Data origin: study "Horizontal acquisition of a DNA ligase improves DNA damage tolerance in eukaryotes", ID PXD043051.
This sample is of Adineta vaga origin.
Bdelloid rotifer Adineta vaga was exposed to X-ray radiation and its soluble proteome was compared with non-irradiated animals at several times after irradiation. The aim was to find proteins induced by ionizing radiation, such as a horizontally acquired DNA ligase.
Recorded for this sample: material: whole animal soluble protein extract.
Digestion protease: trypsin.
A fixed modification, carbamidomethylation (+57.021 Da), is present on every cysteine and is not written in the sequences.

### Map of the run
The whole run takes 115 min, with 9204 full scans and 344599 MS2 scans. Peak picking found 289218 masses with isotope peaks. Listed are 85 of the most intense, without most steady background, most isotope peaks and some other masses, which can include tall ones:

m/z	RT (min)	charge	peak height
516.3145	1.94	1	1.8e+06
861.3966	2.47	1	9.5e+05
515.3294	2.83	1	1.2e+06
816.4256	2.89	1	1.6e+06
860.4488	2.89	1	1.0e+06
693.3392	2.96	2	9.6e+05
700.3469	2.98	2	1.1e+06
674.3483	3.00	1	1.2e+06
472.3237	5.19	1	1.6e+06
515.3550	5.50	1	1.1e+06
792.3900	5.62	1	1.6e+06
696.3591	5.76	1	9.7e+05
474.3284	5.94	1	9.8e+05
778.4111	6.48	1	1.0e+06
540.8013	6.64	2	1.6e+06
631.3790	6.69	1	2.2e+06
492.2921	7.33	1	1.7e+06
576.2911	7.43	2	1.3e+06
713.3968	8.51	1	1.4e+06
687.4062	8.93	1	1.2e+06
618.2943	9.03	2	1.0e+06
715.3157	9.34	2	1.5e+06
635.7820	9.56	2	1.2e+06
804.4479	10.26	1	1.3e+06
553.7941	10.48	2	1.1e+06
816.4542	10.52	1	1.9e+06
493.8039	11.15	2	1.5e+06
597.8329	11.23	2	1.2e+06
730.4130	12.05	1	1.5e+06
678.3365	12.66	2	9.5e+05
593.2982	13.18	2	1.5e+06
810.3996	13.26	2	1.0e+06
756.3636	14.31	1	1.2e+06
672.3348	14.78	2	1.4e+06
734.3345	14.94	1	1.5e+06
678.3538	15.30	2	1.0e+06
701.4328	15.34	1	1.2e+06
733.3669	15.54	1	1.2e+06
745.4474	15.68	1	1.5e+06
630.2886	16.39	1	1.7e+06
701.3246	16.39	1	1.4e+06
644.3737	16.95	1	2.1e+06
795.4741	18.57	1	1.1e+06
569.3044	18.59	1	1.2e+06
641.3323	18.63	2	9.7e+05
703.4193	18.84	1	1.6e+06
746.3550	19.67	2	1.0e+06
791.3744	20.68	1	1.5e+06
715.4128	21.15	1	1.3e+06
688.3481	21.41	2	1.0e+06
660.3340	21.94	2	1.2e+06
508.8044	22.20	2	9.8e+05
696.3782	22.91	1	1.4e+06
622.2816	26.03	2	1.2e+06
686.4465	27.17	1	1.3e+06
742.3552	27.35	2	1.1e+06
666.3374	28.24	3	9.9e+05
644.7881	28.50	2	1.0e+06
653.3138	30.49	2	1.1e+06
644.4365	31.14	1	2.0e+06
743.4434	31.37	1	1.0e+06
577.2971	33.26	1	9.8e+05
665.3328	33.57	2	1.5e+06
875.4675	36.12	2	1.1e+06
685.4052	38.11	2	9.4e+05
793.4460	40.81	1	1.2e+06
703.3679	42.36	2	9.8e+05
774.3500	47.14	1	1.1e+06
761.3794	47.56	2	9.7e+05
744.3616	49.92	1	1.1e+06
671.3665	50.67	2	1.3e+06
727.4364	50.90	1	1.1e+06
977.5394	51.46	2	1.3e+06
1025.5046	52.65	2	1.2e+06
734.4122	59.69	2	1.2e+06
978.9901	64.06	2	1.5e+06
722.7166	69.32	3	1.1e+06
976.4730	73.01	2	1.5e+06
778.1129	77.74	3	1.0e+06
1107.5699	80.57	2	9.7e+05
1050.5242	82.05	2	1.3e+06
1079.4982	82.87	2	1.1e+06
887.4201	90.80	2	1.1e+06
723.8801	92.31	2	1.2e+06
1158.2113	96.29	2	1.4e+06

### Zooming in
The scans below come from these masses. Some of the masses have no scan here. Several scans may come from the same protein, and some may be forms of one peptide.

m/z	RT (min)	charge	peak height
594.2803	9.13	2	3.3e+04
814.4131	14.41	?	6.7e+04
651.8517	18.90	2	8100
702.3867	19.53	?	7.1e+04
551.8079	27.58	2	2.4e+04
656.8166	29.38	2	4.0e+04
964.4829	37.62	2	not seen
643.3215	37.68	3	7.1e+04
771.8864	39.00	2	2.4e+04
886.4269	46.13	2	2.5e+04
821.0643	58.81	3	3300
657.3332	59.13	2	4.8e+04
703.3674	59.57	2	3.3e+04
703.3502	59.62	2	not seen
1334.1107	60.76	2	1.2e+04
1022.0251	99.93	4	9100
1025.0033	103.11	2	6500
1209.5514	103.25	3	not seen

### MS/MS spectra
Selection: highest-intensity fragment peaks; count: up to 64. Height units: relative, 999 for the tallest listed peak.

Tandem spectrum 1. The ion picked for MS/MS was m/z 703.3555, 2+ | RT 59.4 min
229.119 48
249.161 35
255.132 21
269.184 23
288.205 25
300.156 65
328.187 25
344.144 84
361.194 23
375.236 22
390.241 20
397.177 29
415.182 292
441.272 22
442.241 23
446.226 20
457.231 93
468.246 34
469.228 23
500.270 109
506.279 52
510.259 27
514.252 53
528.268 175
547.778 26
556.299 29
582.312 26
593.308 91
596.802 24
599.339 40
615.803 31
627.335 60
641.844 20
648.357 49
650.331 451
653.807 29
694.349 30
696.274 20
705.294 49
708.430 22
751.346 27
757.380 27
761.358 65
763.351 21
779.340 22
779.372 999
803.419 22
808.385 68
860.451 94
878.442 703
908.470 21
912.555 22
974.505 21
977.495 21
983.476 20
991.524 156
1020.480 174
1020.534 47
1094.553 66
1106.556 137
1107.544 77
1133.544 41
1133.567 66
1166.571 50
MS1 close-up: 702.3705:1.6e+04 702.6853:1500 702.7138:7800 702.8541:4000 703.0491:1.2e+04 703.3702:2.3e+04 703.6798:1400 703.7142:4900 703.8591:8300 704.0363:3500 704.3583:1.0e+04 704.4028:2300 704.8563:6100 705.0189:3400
Likeliest peptide: ADLDLVEGSMTVR
Estimated probability: 0.99
Runners-up: none in contention
Interpreted peaks: {"779.372": "y7", "878.442": "y8", "650.331": "y6", "415.182": "b4", "528.268": "b5", "991.524": "y9", "1106.556": "y10", "500.270": "a5", "457.231": "DLDL internal", "593.308": "y5", "344.144": "DLD internal", "300.156": "b3", "761.358": "y7-H2O", "627.335": "b6", "506.279": "y4", "229.119": "DL internal", "599.339": "a6", "694.349": "parent-H2O++", "397.177": "b4-H2O", "510.259": "b5-H2O", "328.187": "DLV internal", "375.236": "y3", "441.272": "LDLV internal", "974.505": "y9-NH3"}

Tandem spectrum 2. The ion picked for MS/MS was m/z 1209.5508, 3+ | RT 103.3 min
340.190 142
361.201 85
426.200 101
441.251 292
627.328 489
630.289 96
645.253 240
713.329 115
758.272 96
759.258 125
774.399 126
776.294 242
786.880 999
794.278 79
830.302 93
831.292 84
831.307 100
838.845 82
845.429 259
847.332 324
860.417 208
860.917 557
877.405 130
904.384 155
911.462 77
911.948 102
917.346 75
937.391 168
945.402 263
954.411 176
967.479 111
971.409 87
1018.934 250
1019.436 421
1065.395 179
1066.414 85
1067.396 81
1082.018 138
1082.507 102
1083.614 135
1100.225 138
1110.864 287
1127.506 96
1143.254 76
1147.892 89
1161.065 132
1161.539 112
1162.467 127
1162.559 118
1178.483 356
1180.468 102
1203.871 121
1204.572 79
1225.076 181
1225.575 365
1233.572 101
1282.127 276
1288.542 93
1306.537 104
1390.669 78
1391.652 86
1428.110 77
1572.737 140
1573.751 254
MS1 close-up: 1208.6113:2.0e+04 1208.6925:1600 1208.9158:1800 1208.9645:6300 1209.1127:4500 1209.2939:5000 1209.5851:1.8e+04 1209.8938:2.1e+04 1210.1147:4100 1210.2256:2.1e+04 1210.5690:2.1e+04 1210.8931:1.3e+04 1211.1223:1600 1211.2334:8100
Likeliest peptide: ENSANEMASMIQSANDLTFPLEDSWAFWFFK
Estimated probability: 0.99
Runners-up: none in contention
Interpreted peaks: {"786.880": "y12++", "627.328": "y4", "1225.575": "y20++ isotope", "1178.483": "b11", "847.332": "b8", "441.251": "y3", "845.429": "y6", "1573.751": "y12 isotope", "776.294": "b7", "645.253": "b6", "860.417": "y13++", "1225.076": "y20++", "1065.395": "b10", "340.190": "PLE internal", "1572.737": "y12", "1082.018": "y17++", "1161.065": "y19++", "774.399": "y5", "759.258": "b7-NH3", "1203.871": "parent-NH3+++", "967.479": "y15++", "1306.537": "b12", "1233.572": "y9", "758.272": "b7-H2O", "830.302": "b8-NH3", "1288.542": "b12-H2O", "1390.669": "y23++", "917.346": "b9-NH3"}

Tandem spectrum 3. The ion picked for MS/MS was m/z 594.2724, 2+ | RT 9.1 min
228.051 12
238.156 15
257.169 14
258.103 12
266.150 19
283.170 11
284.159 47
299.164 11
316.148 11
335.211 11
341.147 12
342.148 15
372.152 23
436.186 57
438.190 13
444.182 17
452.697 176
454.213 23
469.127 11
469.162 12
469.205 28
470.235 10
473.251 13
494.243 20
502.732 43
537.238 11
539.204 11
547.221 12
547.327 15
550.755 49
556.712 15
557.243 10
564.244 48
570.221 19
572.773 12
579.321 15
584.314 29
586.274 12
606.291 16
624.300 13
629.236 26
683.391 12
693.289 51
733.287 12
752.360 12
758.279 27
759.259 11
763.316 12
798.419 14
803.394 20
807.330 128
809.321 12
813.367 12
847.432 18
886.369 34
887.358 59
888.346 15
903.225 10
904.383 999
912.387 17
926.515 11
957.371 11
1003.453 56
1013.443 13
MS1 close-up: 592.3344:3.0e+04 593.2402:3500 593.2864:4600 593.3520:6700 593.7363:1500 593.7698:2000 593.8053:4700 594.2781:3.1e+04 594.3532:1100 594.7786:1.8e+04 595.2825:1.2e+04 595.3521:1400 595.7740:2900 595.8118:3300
Likeliest peptide: SPVPNEQCEK
Estimated probability: 0.99
Runners-up: none in contention
Interpreted peaks: {"904.383": "y7", "452.697": "y7++", "807.330": "y6", "887.358": "y7-NH3", "436.186": "y3", "1003.453": "y8", "693.289": "y5", "550.755": "y9++", "564.244": "y4", "284.159": "b3", "886.369": "y7-H2O", "469.205": "PNEQ internal", "758.279": "PNEQCE internal", "629.236": "PNEQC internal", "372.152": "NEQ internal", "266.150": "b3-H2O", "912.387": "b8", "444.182": "y7-NH3++", "606.291": "b6-H2O", "624.300": "b6", "752.360": "b7", "341.147": "PNE internal", "547.221": "y4-NH3"}

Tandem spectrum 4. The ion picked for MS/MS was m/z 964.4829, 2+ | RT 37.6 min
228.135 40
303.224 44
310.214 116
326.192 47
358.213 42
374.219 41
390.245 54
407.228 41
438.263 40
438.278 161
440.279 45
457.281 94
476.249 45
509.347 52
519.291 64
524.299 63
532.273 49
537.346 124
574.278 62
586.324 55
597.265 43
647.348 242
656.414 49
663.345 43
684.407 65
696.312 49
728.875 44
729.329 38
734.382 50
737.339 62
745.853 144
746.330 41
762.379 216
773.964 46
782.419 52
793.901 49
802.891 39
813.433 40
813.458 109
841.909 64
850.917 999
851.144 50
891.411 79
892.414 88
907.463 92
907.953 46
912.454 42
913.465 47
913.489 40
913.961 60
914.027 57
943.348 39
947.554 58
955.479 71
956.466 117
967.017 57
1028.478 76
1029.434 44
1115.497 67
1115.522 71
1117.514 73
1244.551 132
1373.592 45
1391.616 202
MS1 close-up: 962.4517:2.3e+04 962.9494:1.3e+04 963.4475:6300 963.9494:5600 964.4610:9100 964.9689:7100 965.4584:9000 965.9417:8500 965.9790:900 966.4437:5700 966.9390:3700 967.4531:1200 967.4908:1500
Likeliest peptide: NLPLVFESHEDQESKR
Estimated probability: 0.99
Runners-up: none in contention
Interpreted peaks: {"850.917": "y14++", "647.348": "y5", "762.379": "y6", "1391.616": "y11", "438.278": "b4", "745.853": "y12++", "1244.551": "y10", "537.346": "b5", "310.214": "PLV internal", "813.458": "b7", "457.281": "PLVF internal", "907.463": "y15++", "892.414": "y7 isotope", "891.411": "y7", "1028.478": "y8", "955.479": "parent-H2O++", "1115.497": "y9", "684.407": "b6", "519.291": "y4", "841.909": "y14-H2O++", "737.339": "y12-NH3++", "586.324": "PLVFE internal", "390.245": "y3", "509.347": "a5", "656.414": "a6", "696.312": "y11++", "1373.592": "y11-H2O", "228.135": "b2"}

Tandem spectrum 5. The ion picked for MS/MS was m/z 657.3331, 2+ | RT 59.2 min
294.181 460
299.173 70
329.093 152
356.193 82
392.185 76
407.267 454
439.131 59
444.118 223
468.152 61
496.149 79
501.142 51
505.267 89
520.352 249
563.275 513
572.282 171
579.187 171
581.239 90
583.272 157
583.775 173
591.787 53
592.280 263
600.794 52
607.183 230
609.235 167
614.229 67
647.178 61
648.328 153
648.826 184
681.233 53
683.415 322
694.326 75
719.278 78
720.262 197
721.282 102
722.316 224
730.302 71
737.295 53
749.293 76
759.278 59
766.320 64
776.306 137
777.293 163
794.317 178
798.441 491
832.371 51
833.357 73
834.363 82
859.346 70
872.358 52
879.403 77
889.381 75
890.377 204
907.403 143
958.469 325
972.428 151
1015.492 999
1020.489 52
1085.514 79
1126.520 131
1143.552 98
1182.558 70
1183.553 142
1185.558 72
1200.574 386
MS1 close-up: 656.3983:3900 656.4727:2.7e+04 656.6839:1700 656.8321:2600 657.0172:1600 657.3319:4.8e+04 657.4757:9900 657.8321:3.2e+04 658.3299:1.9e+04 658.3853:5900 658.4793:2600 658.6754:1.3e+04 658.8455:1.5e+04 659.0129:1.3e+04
Likeliest peptide: LGQGCDYLLFK
Estimated probability: 0.99
Runners-up: none in contention
Interpreted peaks: {"1015.492": "y8", "563.275": "y9-H2O++", "798.441": "y6", "294.181": "y2", "407.267": "y3", "1200.574": "y10", "958.469": "y7", "683.415": "y5", "592.280": "y10-NH3++", "520.352": "y4", "890.377": "b8-NH3", "648.826": "parent-NH3++", "794.317": "b7", "572.282": "y9++", "777.293": "b7-NH3", "648.328": "parent-H2O++", "907.403": "b8", "1183.553": "y10-NH3", "776.306": "b7-H2O", "1126.520": "y9-NH3", "1143.552": "y9", "505.267": "DYLL internal", "356.193": "b4", "496.149": "GCDY internal", "879.403": "a8", "392.185": "DYL internal", "889.381": "b8-H2O", "299.173": "b3", "1182.558": "y10-H2O", "614.229": "b6-NH3", "766.320": "a7", "439.131": "CDY internal", "591.787": "y10-H2O++", "1020.489": "b9", "600.794": "y10++"}

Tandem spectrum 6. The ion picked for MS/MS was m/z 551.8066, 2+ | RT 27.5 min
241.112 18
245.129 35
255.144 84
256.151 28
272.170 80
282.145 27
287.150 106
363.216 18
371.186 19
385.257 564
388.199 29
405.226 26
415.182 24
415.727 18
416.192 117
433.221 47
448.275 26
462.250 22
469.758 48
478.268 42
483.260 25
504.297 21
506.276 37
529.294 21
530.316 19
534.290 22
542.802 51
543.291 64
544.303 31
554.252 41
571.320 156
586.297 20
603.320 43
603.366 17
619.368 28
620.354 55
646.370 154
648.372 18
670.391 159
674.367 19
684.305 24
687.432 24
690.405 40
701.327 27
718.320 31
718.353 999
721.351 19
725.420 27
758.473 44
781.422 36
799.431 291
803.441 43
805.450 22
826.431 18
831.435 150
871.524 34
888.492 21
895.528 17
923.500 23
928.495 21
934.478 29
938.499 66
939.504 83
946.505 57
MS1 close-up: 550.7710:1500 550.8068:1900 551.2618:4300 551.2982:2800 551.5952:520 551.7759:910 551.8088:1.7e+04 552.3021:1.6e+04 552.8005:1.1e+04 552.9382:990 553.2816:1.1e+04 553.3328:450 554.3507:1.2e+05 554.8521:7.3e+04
Likeliest peptide: FREVADIPR
Estimated probability: 0.99
Runners-up: none in contention
Interpreted peaks: {"718.353": "b6", "385.257": "y3", "799.431": "y7", "670.391": "y6", "571.320": "y5", "831.435": "b7", "416.192": "b3-NH3", "287.150": "b2-NH3", "255.144": "y2-NH3", "272.170": "y2", "938.499": "y8-NH3", "543.291": "parent-NH3++", "542.802": "parent-H2O++", "469.758": "y8-NH3++", "433.221": "b3", "603.320": "b5", "803.441": "a7", "478.268": "y8++", "781.422": "y7-H2O", "701.327": "b6-NH3", "405.226": "a3", "483.260": "y4-NH3", "415.182": "EVAD internal", "928.495": "b8", "586.297": "b5-NH3"}

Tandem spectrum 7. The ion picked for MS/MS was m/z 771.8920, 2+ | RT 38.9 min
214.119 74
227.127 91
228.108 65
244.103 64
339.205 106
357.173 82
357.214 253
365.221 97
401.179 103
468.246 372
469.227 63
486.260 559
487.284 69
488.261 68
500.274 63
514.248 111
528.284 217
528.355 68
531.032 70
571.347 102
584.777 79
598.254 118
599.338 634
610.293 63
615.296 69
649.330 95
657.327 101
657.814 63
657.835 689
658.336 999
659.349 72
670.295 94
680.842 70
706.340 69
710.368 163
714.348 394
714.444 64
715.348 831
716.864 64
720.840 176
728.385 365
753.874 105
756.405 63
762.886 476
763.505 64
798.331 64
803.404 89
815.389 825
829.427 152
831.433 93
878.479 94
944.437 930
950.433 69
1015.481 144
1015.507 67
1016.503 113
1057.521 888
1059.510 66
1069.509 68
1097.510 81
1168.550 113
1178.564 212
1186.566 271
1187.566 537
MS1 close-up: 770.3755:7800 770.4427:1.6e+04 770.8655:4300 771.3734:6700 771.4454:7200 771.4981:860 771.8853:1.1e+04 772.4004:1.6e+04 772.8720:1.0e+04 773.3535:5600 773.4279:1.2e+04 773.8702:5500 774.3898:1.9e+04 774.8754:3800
Likeliest peptide: none found

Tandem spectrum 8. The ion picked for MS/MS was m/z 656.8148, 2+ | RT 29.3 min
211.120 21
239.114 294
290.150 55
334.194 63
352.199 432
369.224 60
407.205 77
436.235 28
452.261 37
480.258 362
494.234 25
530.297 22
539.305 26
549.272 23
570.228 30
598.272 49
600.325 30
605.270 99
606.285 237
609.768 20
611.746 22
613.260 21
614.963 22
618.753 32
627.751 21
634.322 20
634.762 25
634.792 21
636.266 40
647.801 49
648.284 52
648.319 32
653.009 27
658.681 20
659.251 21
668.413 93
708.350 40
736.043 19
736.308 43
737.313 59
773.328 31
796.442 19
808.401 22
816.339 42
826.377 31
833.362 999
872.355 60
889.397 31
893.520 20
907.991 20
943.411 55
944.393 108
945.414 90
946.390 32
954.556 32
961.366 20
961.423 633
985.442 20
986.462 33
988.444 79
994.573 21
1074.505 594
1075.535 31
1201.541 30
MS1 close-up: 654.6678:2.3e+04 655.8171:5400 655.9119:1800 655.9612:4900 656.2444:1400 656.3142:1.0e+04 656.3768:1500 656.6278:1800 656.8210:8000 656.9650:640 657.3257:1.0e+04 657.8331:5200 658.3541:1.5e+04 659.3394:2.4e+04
Likeliest peptide: THIQPMWEDR
Estimated probability: 0.99
Runners-up: none in contention
Interpreted peaks: {"833.362": "y6", "961.423": "y7", "1074.505": "y8", "352.199": "b3", "480.258": "b4", "239.114": "b2", "606.285": "y9++", "944.393": "y7-NH3", "605.270": "y4", "943.411": "y7-H2O", "290.150": "y2", "647.801": "parent-H2O++", "736.308": "y5", "816.339": "y6-NH3", "708.350": "b6", "452.261": "a4", "211.120": "a2", "659.251": "PMWED internal"}

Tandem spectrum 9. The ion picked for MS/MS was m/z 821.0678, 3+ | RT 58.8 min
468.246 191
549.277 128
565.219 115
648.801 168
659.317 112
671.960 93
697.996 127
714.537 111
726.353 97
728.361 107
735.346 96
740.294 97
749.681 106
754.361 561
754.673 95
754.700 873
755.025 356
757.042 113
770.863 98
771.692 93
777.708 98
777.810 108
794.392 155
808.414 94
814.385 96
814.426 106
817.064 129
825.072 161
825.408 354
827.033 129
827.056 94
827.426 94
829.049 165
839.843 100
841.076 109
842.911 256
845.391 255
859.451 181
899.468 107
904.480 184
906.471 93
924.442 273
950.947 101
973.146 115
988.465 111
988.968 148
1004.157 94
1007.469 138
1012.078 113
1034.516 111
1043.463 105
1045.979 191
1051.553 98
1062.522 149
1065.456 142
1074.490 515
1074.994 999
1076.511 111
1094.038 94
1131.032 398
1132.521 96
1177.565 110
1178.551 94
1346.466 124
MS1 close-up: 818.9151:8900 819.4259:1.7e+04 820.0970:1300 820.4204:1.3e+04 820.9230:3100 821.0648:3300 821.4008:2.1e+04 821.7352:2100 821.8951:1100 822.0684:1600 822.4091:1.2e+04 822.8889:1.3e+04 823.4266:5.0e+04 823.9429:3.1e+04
Likeliest peptide: SLIGDQYTEDAQHVNGCVVSIR
Estimated probability: 0.90
Runners-up: none in contention
Interpreted peaks: {"1074.994": "y19++ isotope", "754.700": "y20+++ isotope", "754.361": "y20+++", "1074.490": "y19++", "1131.032": "y20++", "924.442": "y16++", "842.911": "y15++", "468.246": "b5-H2O", "1045.979": "y18++", "904.480": "y8", "988.968": "y17++ isotope", "1007.469": "b9", "988.465": "y17++"}

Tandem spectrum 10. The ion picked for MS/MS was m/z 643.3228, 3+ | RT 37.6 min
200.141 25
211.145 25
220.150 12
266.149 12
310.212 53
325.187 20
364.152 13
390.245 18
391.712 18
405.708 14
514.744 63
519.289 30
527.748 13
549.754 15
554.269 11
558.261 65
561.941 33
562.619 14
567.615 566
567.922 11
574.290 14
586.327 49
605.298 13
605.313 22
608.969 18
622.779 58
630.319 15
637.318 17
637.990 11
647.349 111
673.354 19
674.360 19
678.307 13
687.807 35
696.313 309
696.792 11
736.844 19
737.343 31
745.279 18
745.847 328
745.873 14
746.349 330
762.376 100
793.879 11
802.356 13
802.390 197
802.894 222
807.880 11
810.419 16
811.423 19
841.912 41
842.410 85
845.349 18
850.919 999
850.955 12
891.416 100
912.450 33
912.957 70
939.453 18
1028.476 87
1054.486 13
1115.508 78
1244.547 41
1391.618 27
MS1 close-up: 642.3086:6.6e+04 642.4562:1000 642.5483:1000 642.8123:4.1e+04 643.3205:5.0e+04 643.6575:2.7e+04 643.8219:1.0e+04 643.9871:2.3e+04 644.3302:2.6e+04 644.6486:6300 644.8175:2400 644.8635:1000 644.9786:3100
Same neutral mass as scan 4, at another charge and at about the same time. Recurring here: scan 4's y7, y8, y9, y10, y11, y11++, y12++ and y14++.
Likeliest peptide: NLPLVFESHEDQESKR
Estimated probability: 0.99
Runners-up: none in contention
Interpreted peaks: {"850.919": "y14++", "567.615": "y14+++", "746.349": "y12++ isotope", "745.847": "y12++", "696.313": "y11++", "802.894": "y13++ isotope", "802.390": "y13++", "647.349": "y5", "762.376": "y6", "891.416": "y7", "1028.476": "y8", "842.410": "y14-NH3++", "1115.508": "y9", "558.261": "y9++", "514.744": "y8++", "622.779": "y10++", "310.212": "PLV internal", "586.327": "PLVFE internal", "841.912": "y14-H2O++", "1244.547": "y10", "687.807": "y11-NH3++", "737.343": "y12-H2O++ isotope", "519.289": "y4", "1391.618": "y11", "211.145": "LP internal", "200.141": "a2", "325.187": "b3", "736.844": "y12-H2O++", "673.354": "PLVFES internal", "390.245": "y3", "637.318": "parent-H2O+++", "630.319": "y5-NH3", "364.152": "FES internal", "793.879": "y13-NH3++"}

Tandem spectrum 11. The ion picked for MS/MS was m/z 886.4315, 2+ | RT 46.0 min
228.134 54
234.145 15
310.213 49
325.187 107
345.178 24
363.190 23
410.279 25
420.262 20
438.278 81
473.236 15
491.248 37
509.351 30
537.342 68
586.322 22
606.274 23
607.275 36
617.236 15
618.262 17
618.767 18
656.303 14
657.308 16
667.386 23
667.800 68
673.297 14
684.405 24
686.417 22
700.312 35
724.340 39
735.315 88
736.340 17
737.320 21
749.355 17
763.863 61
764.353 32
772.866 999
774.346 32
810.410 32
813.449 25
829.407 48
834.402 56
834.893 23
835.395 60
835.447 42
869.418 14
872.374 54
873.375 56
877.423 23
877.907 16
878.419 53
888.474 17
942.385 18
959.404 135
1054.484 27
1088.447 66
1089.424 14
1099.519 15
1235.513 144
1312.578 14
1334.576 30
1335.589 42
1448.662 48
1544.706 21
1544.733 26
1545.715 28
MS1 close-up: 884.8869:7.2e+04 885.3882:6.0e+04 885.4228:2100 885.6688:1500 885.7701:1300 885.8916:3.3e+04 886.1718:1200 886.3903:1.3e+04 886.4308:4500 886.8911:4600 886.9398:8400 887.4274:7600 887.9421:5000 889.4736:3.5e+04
Compared with scan 10, the neutral mass is about 156.10 Da lighter. Shared peaks include scan 10's b3. Moved by the same mass: that scan's y3 to 234.145 (y2 here), y4 to 363.190 (y3 here), y5 to 491.248 (y4 here), y6 to 606.274 (y5 here), y7 to 735.315 (y6 here).
Likeliest peptide: NLPLVFESHEDQESK
Estimated probability: 0.99
Runners-up: none in contention
Interpreted peaks: {"772.866": "y13++", "1235.513": "y10", "959.404": "y8", "325.187": "b3", "735.315": "y6", "438.278": "b4", "667.800": "y11++", "537.342": "b5", "1088.447": "y9", "763.863": "y13-H2O++", "873.375": "y7 isotope", "228.134": "b2", "872.374": "y7", "310.213": "PLV internal", "829.407": "y14++", "1335.589": "y11 isotope", "724.340": "y12++", "491.248": "y4", "764.353": "y13-NH3++", "1334.576": "y11", "1544.733": "y13", "410.279": "a4", "813.449": "b7", "684.405": "b6", "345.178": "y3-H2O", "363.190": "y3", "877.423": "parent-H2O++", "667.386": "b6-NH3", "606.274": "y5", "586.322": "PLVFE internal", "420.262": "b4-H2O", "942.385": "y8-NH3", "618.767": "y10++ isotope", "618.262": "y10++", "877.907": "parent-NH3++", "234.145": "y2", "473.236": "y4-H2O"}

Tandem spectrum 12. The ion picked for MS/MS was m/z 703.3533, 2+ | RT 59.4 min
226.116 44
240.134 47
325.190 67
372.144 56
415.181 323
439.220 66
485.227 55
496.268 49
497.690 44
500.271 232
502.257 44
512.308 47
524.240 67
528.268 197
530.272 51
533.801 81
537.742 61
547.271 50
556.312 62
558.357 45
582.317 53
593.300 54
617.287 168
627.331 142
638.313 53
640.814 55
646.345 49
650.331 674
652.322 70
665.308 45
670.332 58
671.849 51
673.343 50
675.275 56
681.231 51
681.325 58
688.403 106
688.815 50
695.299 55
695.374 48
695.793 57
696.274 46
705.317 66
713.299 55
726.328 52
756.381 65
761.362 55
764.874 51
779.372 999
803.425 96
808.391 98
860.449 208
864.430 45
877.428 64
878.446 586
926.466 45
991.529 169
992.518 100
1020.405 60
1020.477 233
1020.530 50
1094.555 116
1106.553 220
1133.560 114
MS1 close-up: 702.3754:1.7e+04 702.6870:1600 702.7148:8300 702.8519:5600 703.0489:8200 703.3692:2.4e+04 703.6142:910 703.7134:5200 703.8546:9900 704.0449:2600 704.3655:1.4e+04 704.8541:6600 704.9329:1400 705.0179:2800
Same precursor as scan 1 and at about the same time. The peaks in common include that scan's b5, b6, y5, y6, y7, y8, y9 and y10.
Likeliest peptide: ADLDLVEGSMTVR
Estimated probability: 0.99
Runners-up: none in contention
Interpreted peaks: {"779.372": "y7", "650.331": "y6", "878.446": "y8", "415.181": "b4", "500.271": "a5", "1106.553": "y10", "528.268": "b5", "991.529": "y9", "627.331": "b6", "756.381": "b7", "761.362": "y7-H2O", "593.300": "y5", "496.268": "y9++"}

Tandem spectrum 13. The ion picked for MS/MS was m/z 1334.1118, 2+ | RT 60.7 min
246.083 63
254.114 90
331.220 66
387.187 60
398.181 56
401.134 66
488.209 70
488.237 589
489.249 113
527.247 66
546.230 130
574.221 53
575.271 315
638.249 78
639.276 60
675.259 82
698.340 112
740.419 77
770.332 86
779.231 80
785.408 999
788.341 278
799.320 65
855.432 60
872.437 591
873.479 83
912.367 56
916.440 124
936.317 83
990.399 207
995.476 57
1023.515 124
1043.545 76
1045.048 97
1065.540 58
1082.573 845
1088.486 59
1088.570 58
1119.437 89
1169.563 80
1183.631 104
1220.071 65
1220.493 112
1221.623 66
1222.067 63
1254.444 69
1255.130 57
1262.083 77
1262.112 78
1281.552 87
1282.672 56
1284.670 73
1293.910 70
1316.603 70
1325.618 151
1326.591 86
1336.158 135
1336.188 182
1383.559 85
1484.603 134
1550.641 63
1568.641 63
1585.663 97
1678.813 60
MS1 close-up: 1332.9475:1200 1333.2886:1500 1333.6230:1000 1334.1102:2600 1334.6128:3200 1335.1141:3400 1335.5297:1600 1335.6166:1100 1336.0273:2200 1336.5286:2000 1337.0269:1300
Likeliest peptide: IDTTDNQSDETYTTPISPLSPEDK
Estimated probability: 0.99
Runners-up: none in contention
Interpreted peaks: {"785.408": "y7", "1082.573": "y10", "872.437": "y8", "488.237": "y4", "575.271": "y5", "788.341": "b7", "990.399": "b9", "1325.618": "parent-NH3++", "1484.603": "b13", "546.230": "b5", "1220.493": "b11", "1183.631": "y11", "1585.663": "b14", "1119.437": "b10", "770.332": "b7-H2O", "1383.559": "b12", "1284.670": "y12", "1220.071": "y22++", "1568.641": "b14-NH3", "1065.540": "y10-NH3", "995.476": "y18-H2O++"}

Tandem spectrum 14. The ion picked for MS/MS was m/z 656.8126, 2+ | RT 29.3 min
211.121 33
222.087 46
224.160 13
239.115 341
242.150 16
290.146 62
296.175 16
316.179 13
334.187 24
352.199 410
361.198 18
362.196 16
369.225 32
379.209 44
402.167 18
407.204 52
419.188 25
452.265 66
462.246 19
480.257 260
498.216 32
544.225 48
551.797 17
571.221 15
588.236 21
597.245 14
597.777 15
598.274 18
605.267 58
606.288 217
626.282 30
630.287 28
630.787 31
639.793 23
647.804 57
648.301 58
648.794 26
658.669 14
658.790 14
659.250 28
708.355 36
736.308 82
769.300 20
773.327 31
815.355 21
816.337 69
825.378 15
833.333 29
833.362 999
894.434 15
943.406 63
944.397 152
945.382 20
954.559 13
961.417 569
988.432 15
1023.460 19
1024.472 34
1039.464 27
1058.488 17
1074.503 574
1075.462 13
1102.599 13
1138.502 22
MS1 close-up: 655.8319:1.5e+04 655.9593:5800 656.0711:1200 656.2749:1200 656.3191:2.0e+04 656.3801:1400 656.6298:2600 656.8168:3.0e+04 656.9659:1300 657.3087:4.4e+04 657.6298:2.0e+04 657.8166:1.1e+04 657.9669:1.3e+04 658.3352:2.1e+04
The same precursor as scan 8 and at about the same time. Recurring here: scan 8's b6, y2, y4, y5, y6, y7, y8 and y9++.
Likeliest peptide: THIQPMWEDR
Estimated probability: 0.99
Runners-up: none in contention
Interpreted peaks: {"833.362": "y6", "1074.503": "y8", "961.417": "y7", "352.199": "b3", "239.115": "b2", "480.257": "b4", "606.288": "y9++", "944.397": "y7-NH3", "736.308": "y5", "816.337": "y6-NH3", "452.265": "a4", "943.406": "y7-H2O", "290.146": "y2", "648.301": "parent-NH3++", "605.267": "y4", "647.804": "parent-H2O++", "544.225": "PMWE internal", "379.209": "HIQ internal", "708.355": "b6", "211.121": "a2", "659.250": "PMWED internal", "419.188": "y3", "334.187": "b3-H2O", "1138.502": "b9", "588.236": "y4-NH3", "815.355": "y6-H2O", "462.246": "b4-H2O", "402.167": "y3-NH3", "598.274": "y9-NH3++ isotope", "242.150": "IQ internal", "597.777": "y9-NH3++", "894.434": "b7"}

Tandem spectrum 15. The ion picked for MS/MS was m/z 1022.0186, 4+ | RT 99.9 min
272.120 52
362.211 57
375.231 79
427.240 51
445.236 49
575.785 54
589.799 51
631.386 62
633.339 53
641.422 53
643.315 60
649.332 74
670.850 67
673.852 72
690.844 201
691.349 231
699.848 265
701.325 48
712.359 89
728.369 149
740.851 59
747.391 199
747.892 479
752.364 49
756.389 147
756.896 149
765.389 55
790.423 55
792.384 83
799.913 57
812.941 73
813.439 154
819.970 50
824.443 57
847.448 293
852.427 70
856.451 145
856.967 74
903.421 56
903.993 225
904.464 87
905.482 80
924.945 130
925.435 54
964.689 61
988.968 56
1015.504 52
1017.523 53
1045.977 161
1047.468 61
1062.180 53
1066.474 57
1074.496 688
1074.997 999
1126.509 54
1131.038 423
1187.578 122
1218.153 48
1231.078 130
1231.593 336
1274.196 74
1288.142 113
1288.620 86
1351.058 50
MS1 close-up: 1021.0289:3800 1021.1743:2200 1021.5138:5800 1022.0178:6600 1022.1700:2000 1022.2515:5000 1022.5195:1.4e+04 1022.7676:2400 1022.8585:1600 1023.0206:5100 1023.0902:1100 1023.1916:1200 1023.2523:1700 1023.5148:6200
Against scan 9, this peptide measures about 1623.86 Da heavier. Recurring here: scan 9's y8, y18++, y19++ and y20++.
Likeliest peptide: TTELDKYWLFTLLSLIGDQYTEDAQHVNGCVVSIR
Estimated probability: 0.90
Runners-up: none in contention
Interpreted peaks: {"1074.997": "y19++ isotope", "1074.496": "y19++", "747.892": "b12-NH3++", "1131.038": "y20++", "847.448": "b14-H2O++", "699.848": "b11++", "691.349": "b11-NH3++", "903.993": "b15-H2O++", "690.844": "b11-H2O++", "747.391": "b12-H2O++", "1045.977": "y18++", "756.896": "b12++ isotope", "756.389": "b12++", "856.451": "b14++", "1231.078": "y22++", "1187.578": "y21++", "904.464": "y8", "792.384": "y14++", "375.231": "y3", "649.332": "b10++", "812.941": "b13++", "790.423": "y7", "575.785": "b9++", "1017.523": "parent-H2O++++", "445.236": "b4"}

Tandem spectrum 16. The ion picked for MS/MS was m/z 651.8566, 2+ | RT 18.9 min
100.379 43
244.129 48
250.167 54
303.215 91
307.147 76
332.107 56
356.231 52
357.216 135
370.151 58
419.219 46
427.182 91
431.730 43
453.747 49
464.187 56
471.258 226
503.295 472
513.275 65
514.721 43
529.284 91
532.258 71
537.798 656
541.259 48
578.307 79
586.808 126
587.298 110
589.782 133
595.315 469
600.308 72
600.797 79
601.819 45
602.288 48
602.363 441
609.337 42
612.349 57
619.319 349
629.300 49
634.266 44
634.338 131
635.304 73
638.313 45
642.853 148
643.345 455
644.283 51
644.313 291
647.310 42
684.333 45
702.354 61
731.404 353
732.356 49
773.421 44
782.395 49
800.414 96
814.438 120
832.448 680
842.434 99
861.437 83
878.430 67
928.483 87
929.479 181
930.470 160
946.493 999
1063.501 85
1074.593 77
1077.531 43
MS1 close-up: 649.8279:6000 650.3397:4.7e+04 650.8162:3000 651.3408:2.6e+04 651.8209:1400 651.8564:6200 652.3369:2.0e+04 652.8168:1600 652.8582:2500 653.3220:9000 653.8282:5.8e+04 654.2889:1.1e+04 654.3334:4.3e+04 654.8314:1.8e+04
Likeliest peptide: LDKNTEVSLQR
Estimated probability: 0.99
Runners-up: none in contention
Interpreted peaks: {"946.493": "y8", "832.448": "y7", "537.798": "y9++", "503.295": "y4", "595.315": "y10++", "643.345": "parent-NH3++", "602.363": "y5", "731.404": "y6", "471.258": "b4", "929.479": "y8-NH3", "642.853": "parent-H2O++", "357.216": "b3", "814.438": "y7-H2O", "800.414": "b7", "529.284": "y9-NH3++", "928.483": "y8-H2O", "1074.593": "y9", "782.395": "b7-H2O", "244.129": "DK internal"}

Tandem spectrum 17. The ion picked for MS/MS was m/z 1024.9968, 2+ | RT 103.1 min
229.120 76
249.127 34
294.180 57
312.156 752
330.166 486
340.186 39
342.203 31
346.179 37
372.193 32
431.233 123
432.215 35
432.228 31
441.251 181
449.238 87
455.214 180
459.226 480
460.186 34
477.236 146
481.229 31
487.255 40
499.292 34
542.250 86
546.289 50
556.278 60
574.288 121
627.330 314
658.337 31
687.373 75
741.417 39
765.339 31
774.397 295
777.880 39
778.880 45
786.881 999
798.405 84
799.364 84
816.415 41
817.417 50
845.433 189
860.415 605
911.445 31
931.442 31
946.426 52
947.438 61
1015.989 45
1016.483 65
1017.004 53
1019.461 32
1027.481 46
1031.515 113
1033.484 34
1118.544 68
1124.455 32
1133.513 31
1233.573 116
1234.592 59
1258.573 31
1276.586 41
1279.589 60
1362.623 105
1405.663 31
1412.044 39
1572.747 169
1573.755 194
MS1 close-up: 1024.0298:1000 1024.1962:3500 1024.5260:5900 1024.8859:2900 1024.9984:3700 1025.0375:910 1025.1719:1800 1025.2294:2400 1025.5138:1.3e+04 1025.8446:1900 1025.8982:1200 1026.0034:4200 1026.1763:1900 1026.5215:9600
Against scan 2, this peptide measures about 1577.65 Da lighter. Shared peaks include scan 2's y3, y4, y5, y6, y9, y12, y12++ and y13++.
Likeliest peptide: DLTFPLEDSWAFWFFK
Estimated probability: 0.99
Runners-up: none in contention
Interpreted peaks: {"786.881": "y12++", "312.156": "b3-H2O", "860.415": "y13++", "330.166": "b3", "459.226": "b4-H2O", "627.330": "y4", "774.397": "y5", "1573.755": "y12 isotope", "845.433": "y6", "441.251": "y3", "455.214": "PLED internal", "1572.747": "y12", "477.236": "b4", "574.288": "b5", "1233.573": "y9", "1031.515": "y7", "1362.623": "y10", "449.238": "a4", "542.250": "PLEDS internal", "798.405": "b7-H2O", "229.120": "b2", "687.373": "b6", "1118.544": "y8", "1016.483": "parent-NH3++", "556.278": "b5-H2O", "294.180": "y2", "546.289": "a5", "1015.989": "parent-H2O++", "816.415": "b7", "487.255": "FPLE internal", "777.880": "y12-H2O++", "340.186": "PLE internal", "346.179": "TFP internal", "460.186": "DSWA internal", "931.442": "b8"}

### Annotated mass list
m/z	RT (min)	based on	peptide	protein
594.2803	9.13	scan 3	SPVPNEQCEK	Translation initiation factor eIF-4E (B2ZF70)
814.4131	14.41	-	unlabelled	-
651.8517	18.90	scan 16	LDKNTEVSLQR	KRR1 small subunit processome component (A0A816EI65)
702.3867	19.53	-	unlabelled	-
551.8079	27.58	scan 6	FREVADIPR	Translation initiation factor eIF-4E (B2ZF70)
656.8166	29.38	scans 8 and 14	THIQPMWEDR	Translation initiation factor eIF-4E (B2ZF70)
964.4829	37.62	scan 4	NLPLVFESHEDQESKR	Translation initiation factor eIF-4E (B2ZF70)
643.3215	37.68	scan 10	NLPLVFESHEDQESKR	Translation initiation factor eIF-4E (B2ZF70)
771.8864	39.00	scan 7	unlabelled	-
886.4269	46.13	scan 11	NLPLVFESHEDQESK	Translation initiation factor eIF-4E (B2ZF70)
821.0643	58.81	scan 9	SLIGDQYTEDAQHVNGCVVSIR	Translation initiation factor eIF-4E (B2ZF70)
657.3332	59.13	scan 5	LGQGCDYLLFK	Translation initiation factor eIF-4E (B2ZF70)
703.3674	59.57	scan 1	ADLDLVEGSMTVR	KRR1 small subunit processome component (A0A816EI65)
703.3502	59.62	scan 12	ADLDLVEGSMTVR	KRR1 small subunit processome component (A0A816EI65)
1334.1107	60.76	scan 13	IDTTDNQSDETYTTPISPLSPEDK	Translation initiation factor eIF-4E (B2ZF70)
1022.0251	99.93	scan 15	TTELDKYWLFTLLSLIGDQYTEDAQHVNGCVVSIR	Translation initiation factor eIF-4E (B2ZF70)
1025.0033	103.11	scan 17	DLTFPLEDSWAFWFFK	Translation initiation factor eIF-4E (B2ZF70)
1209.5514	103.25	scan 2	ENSANEMASMIQSANDLTFPLEDSWAFWFFK	Translation initiation factor eIF-4E (B2ZF70)

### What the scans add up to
- Scans 1, 12 and 16: 2 peptides of KRR1 small subunit processome component (EDS130_LOCUS21425, A0A816EI65, Adineta ricciae). These scans cover residues 75-87 and 291-301 of its 349 residues.
- Scans 2, 3, 4, 5, 6, 8, 9, 10, 11, 13, 14, 15 and 17: 11 peptides of Translation initiation factor eIF-4E (B2ZF70, Adineta vaga). These scans cover residues 9-73, 109-129, 147-181 and 207-231 of its 241 residues.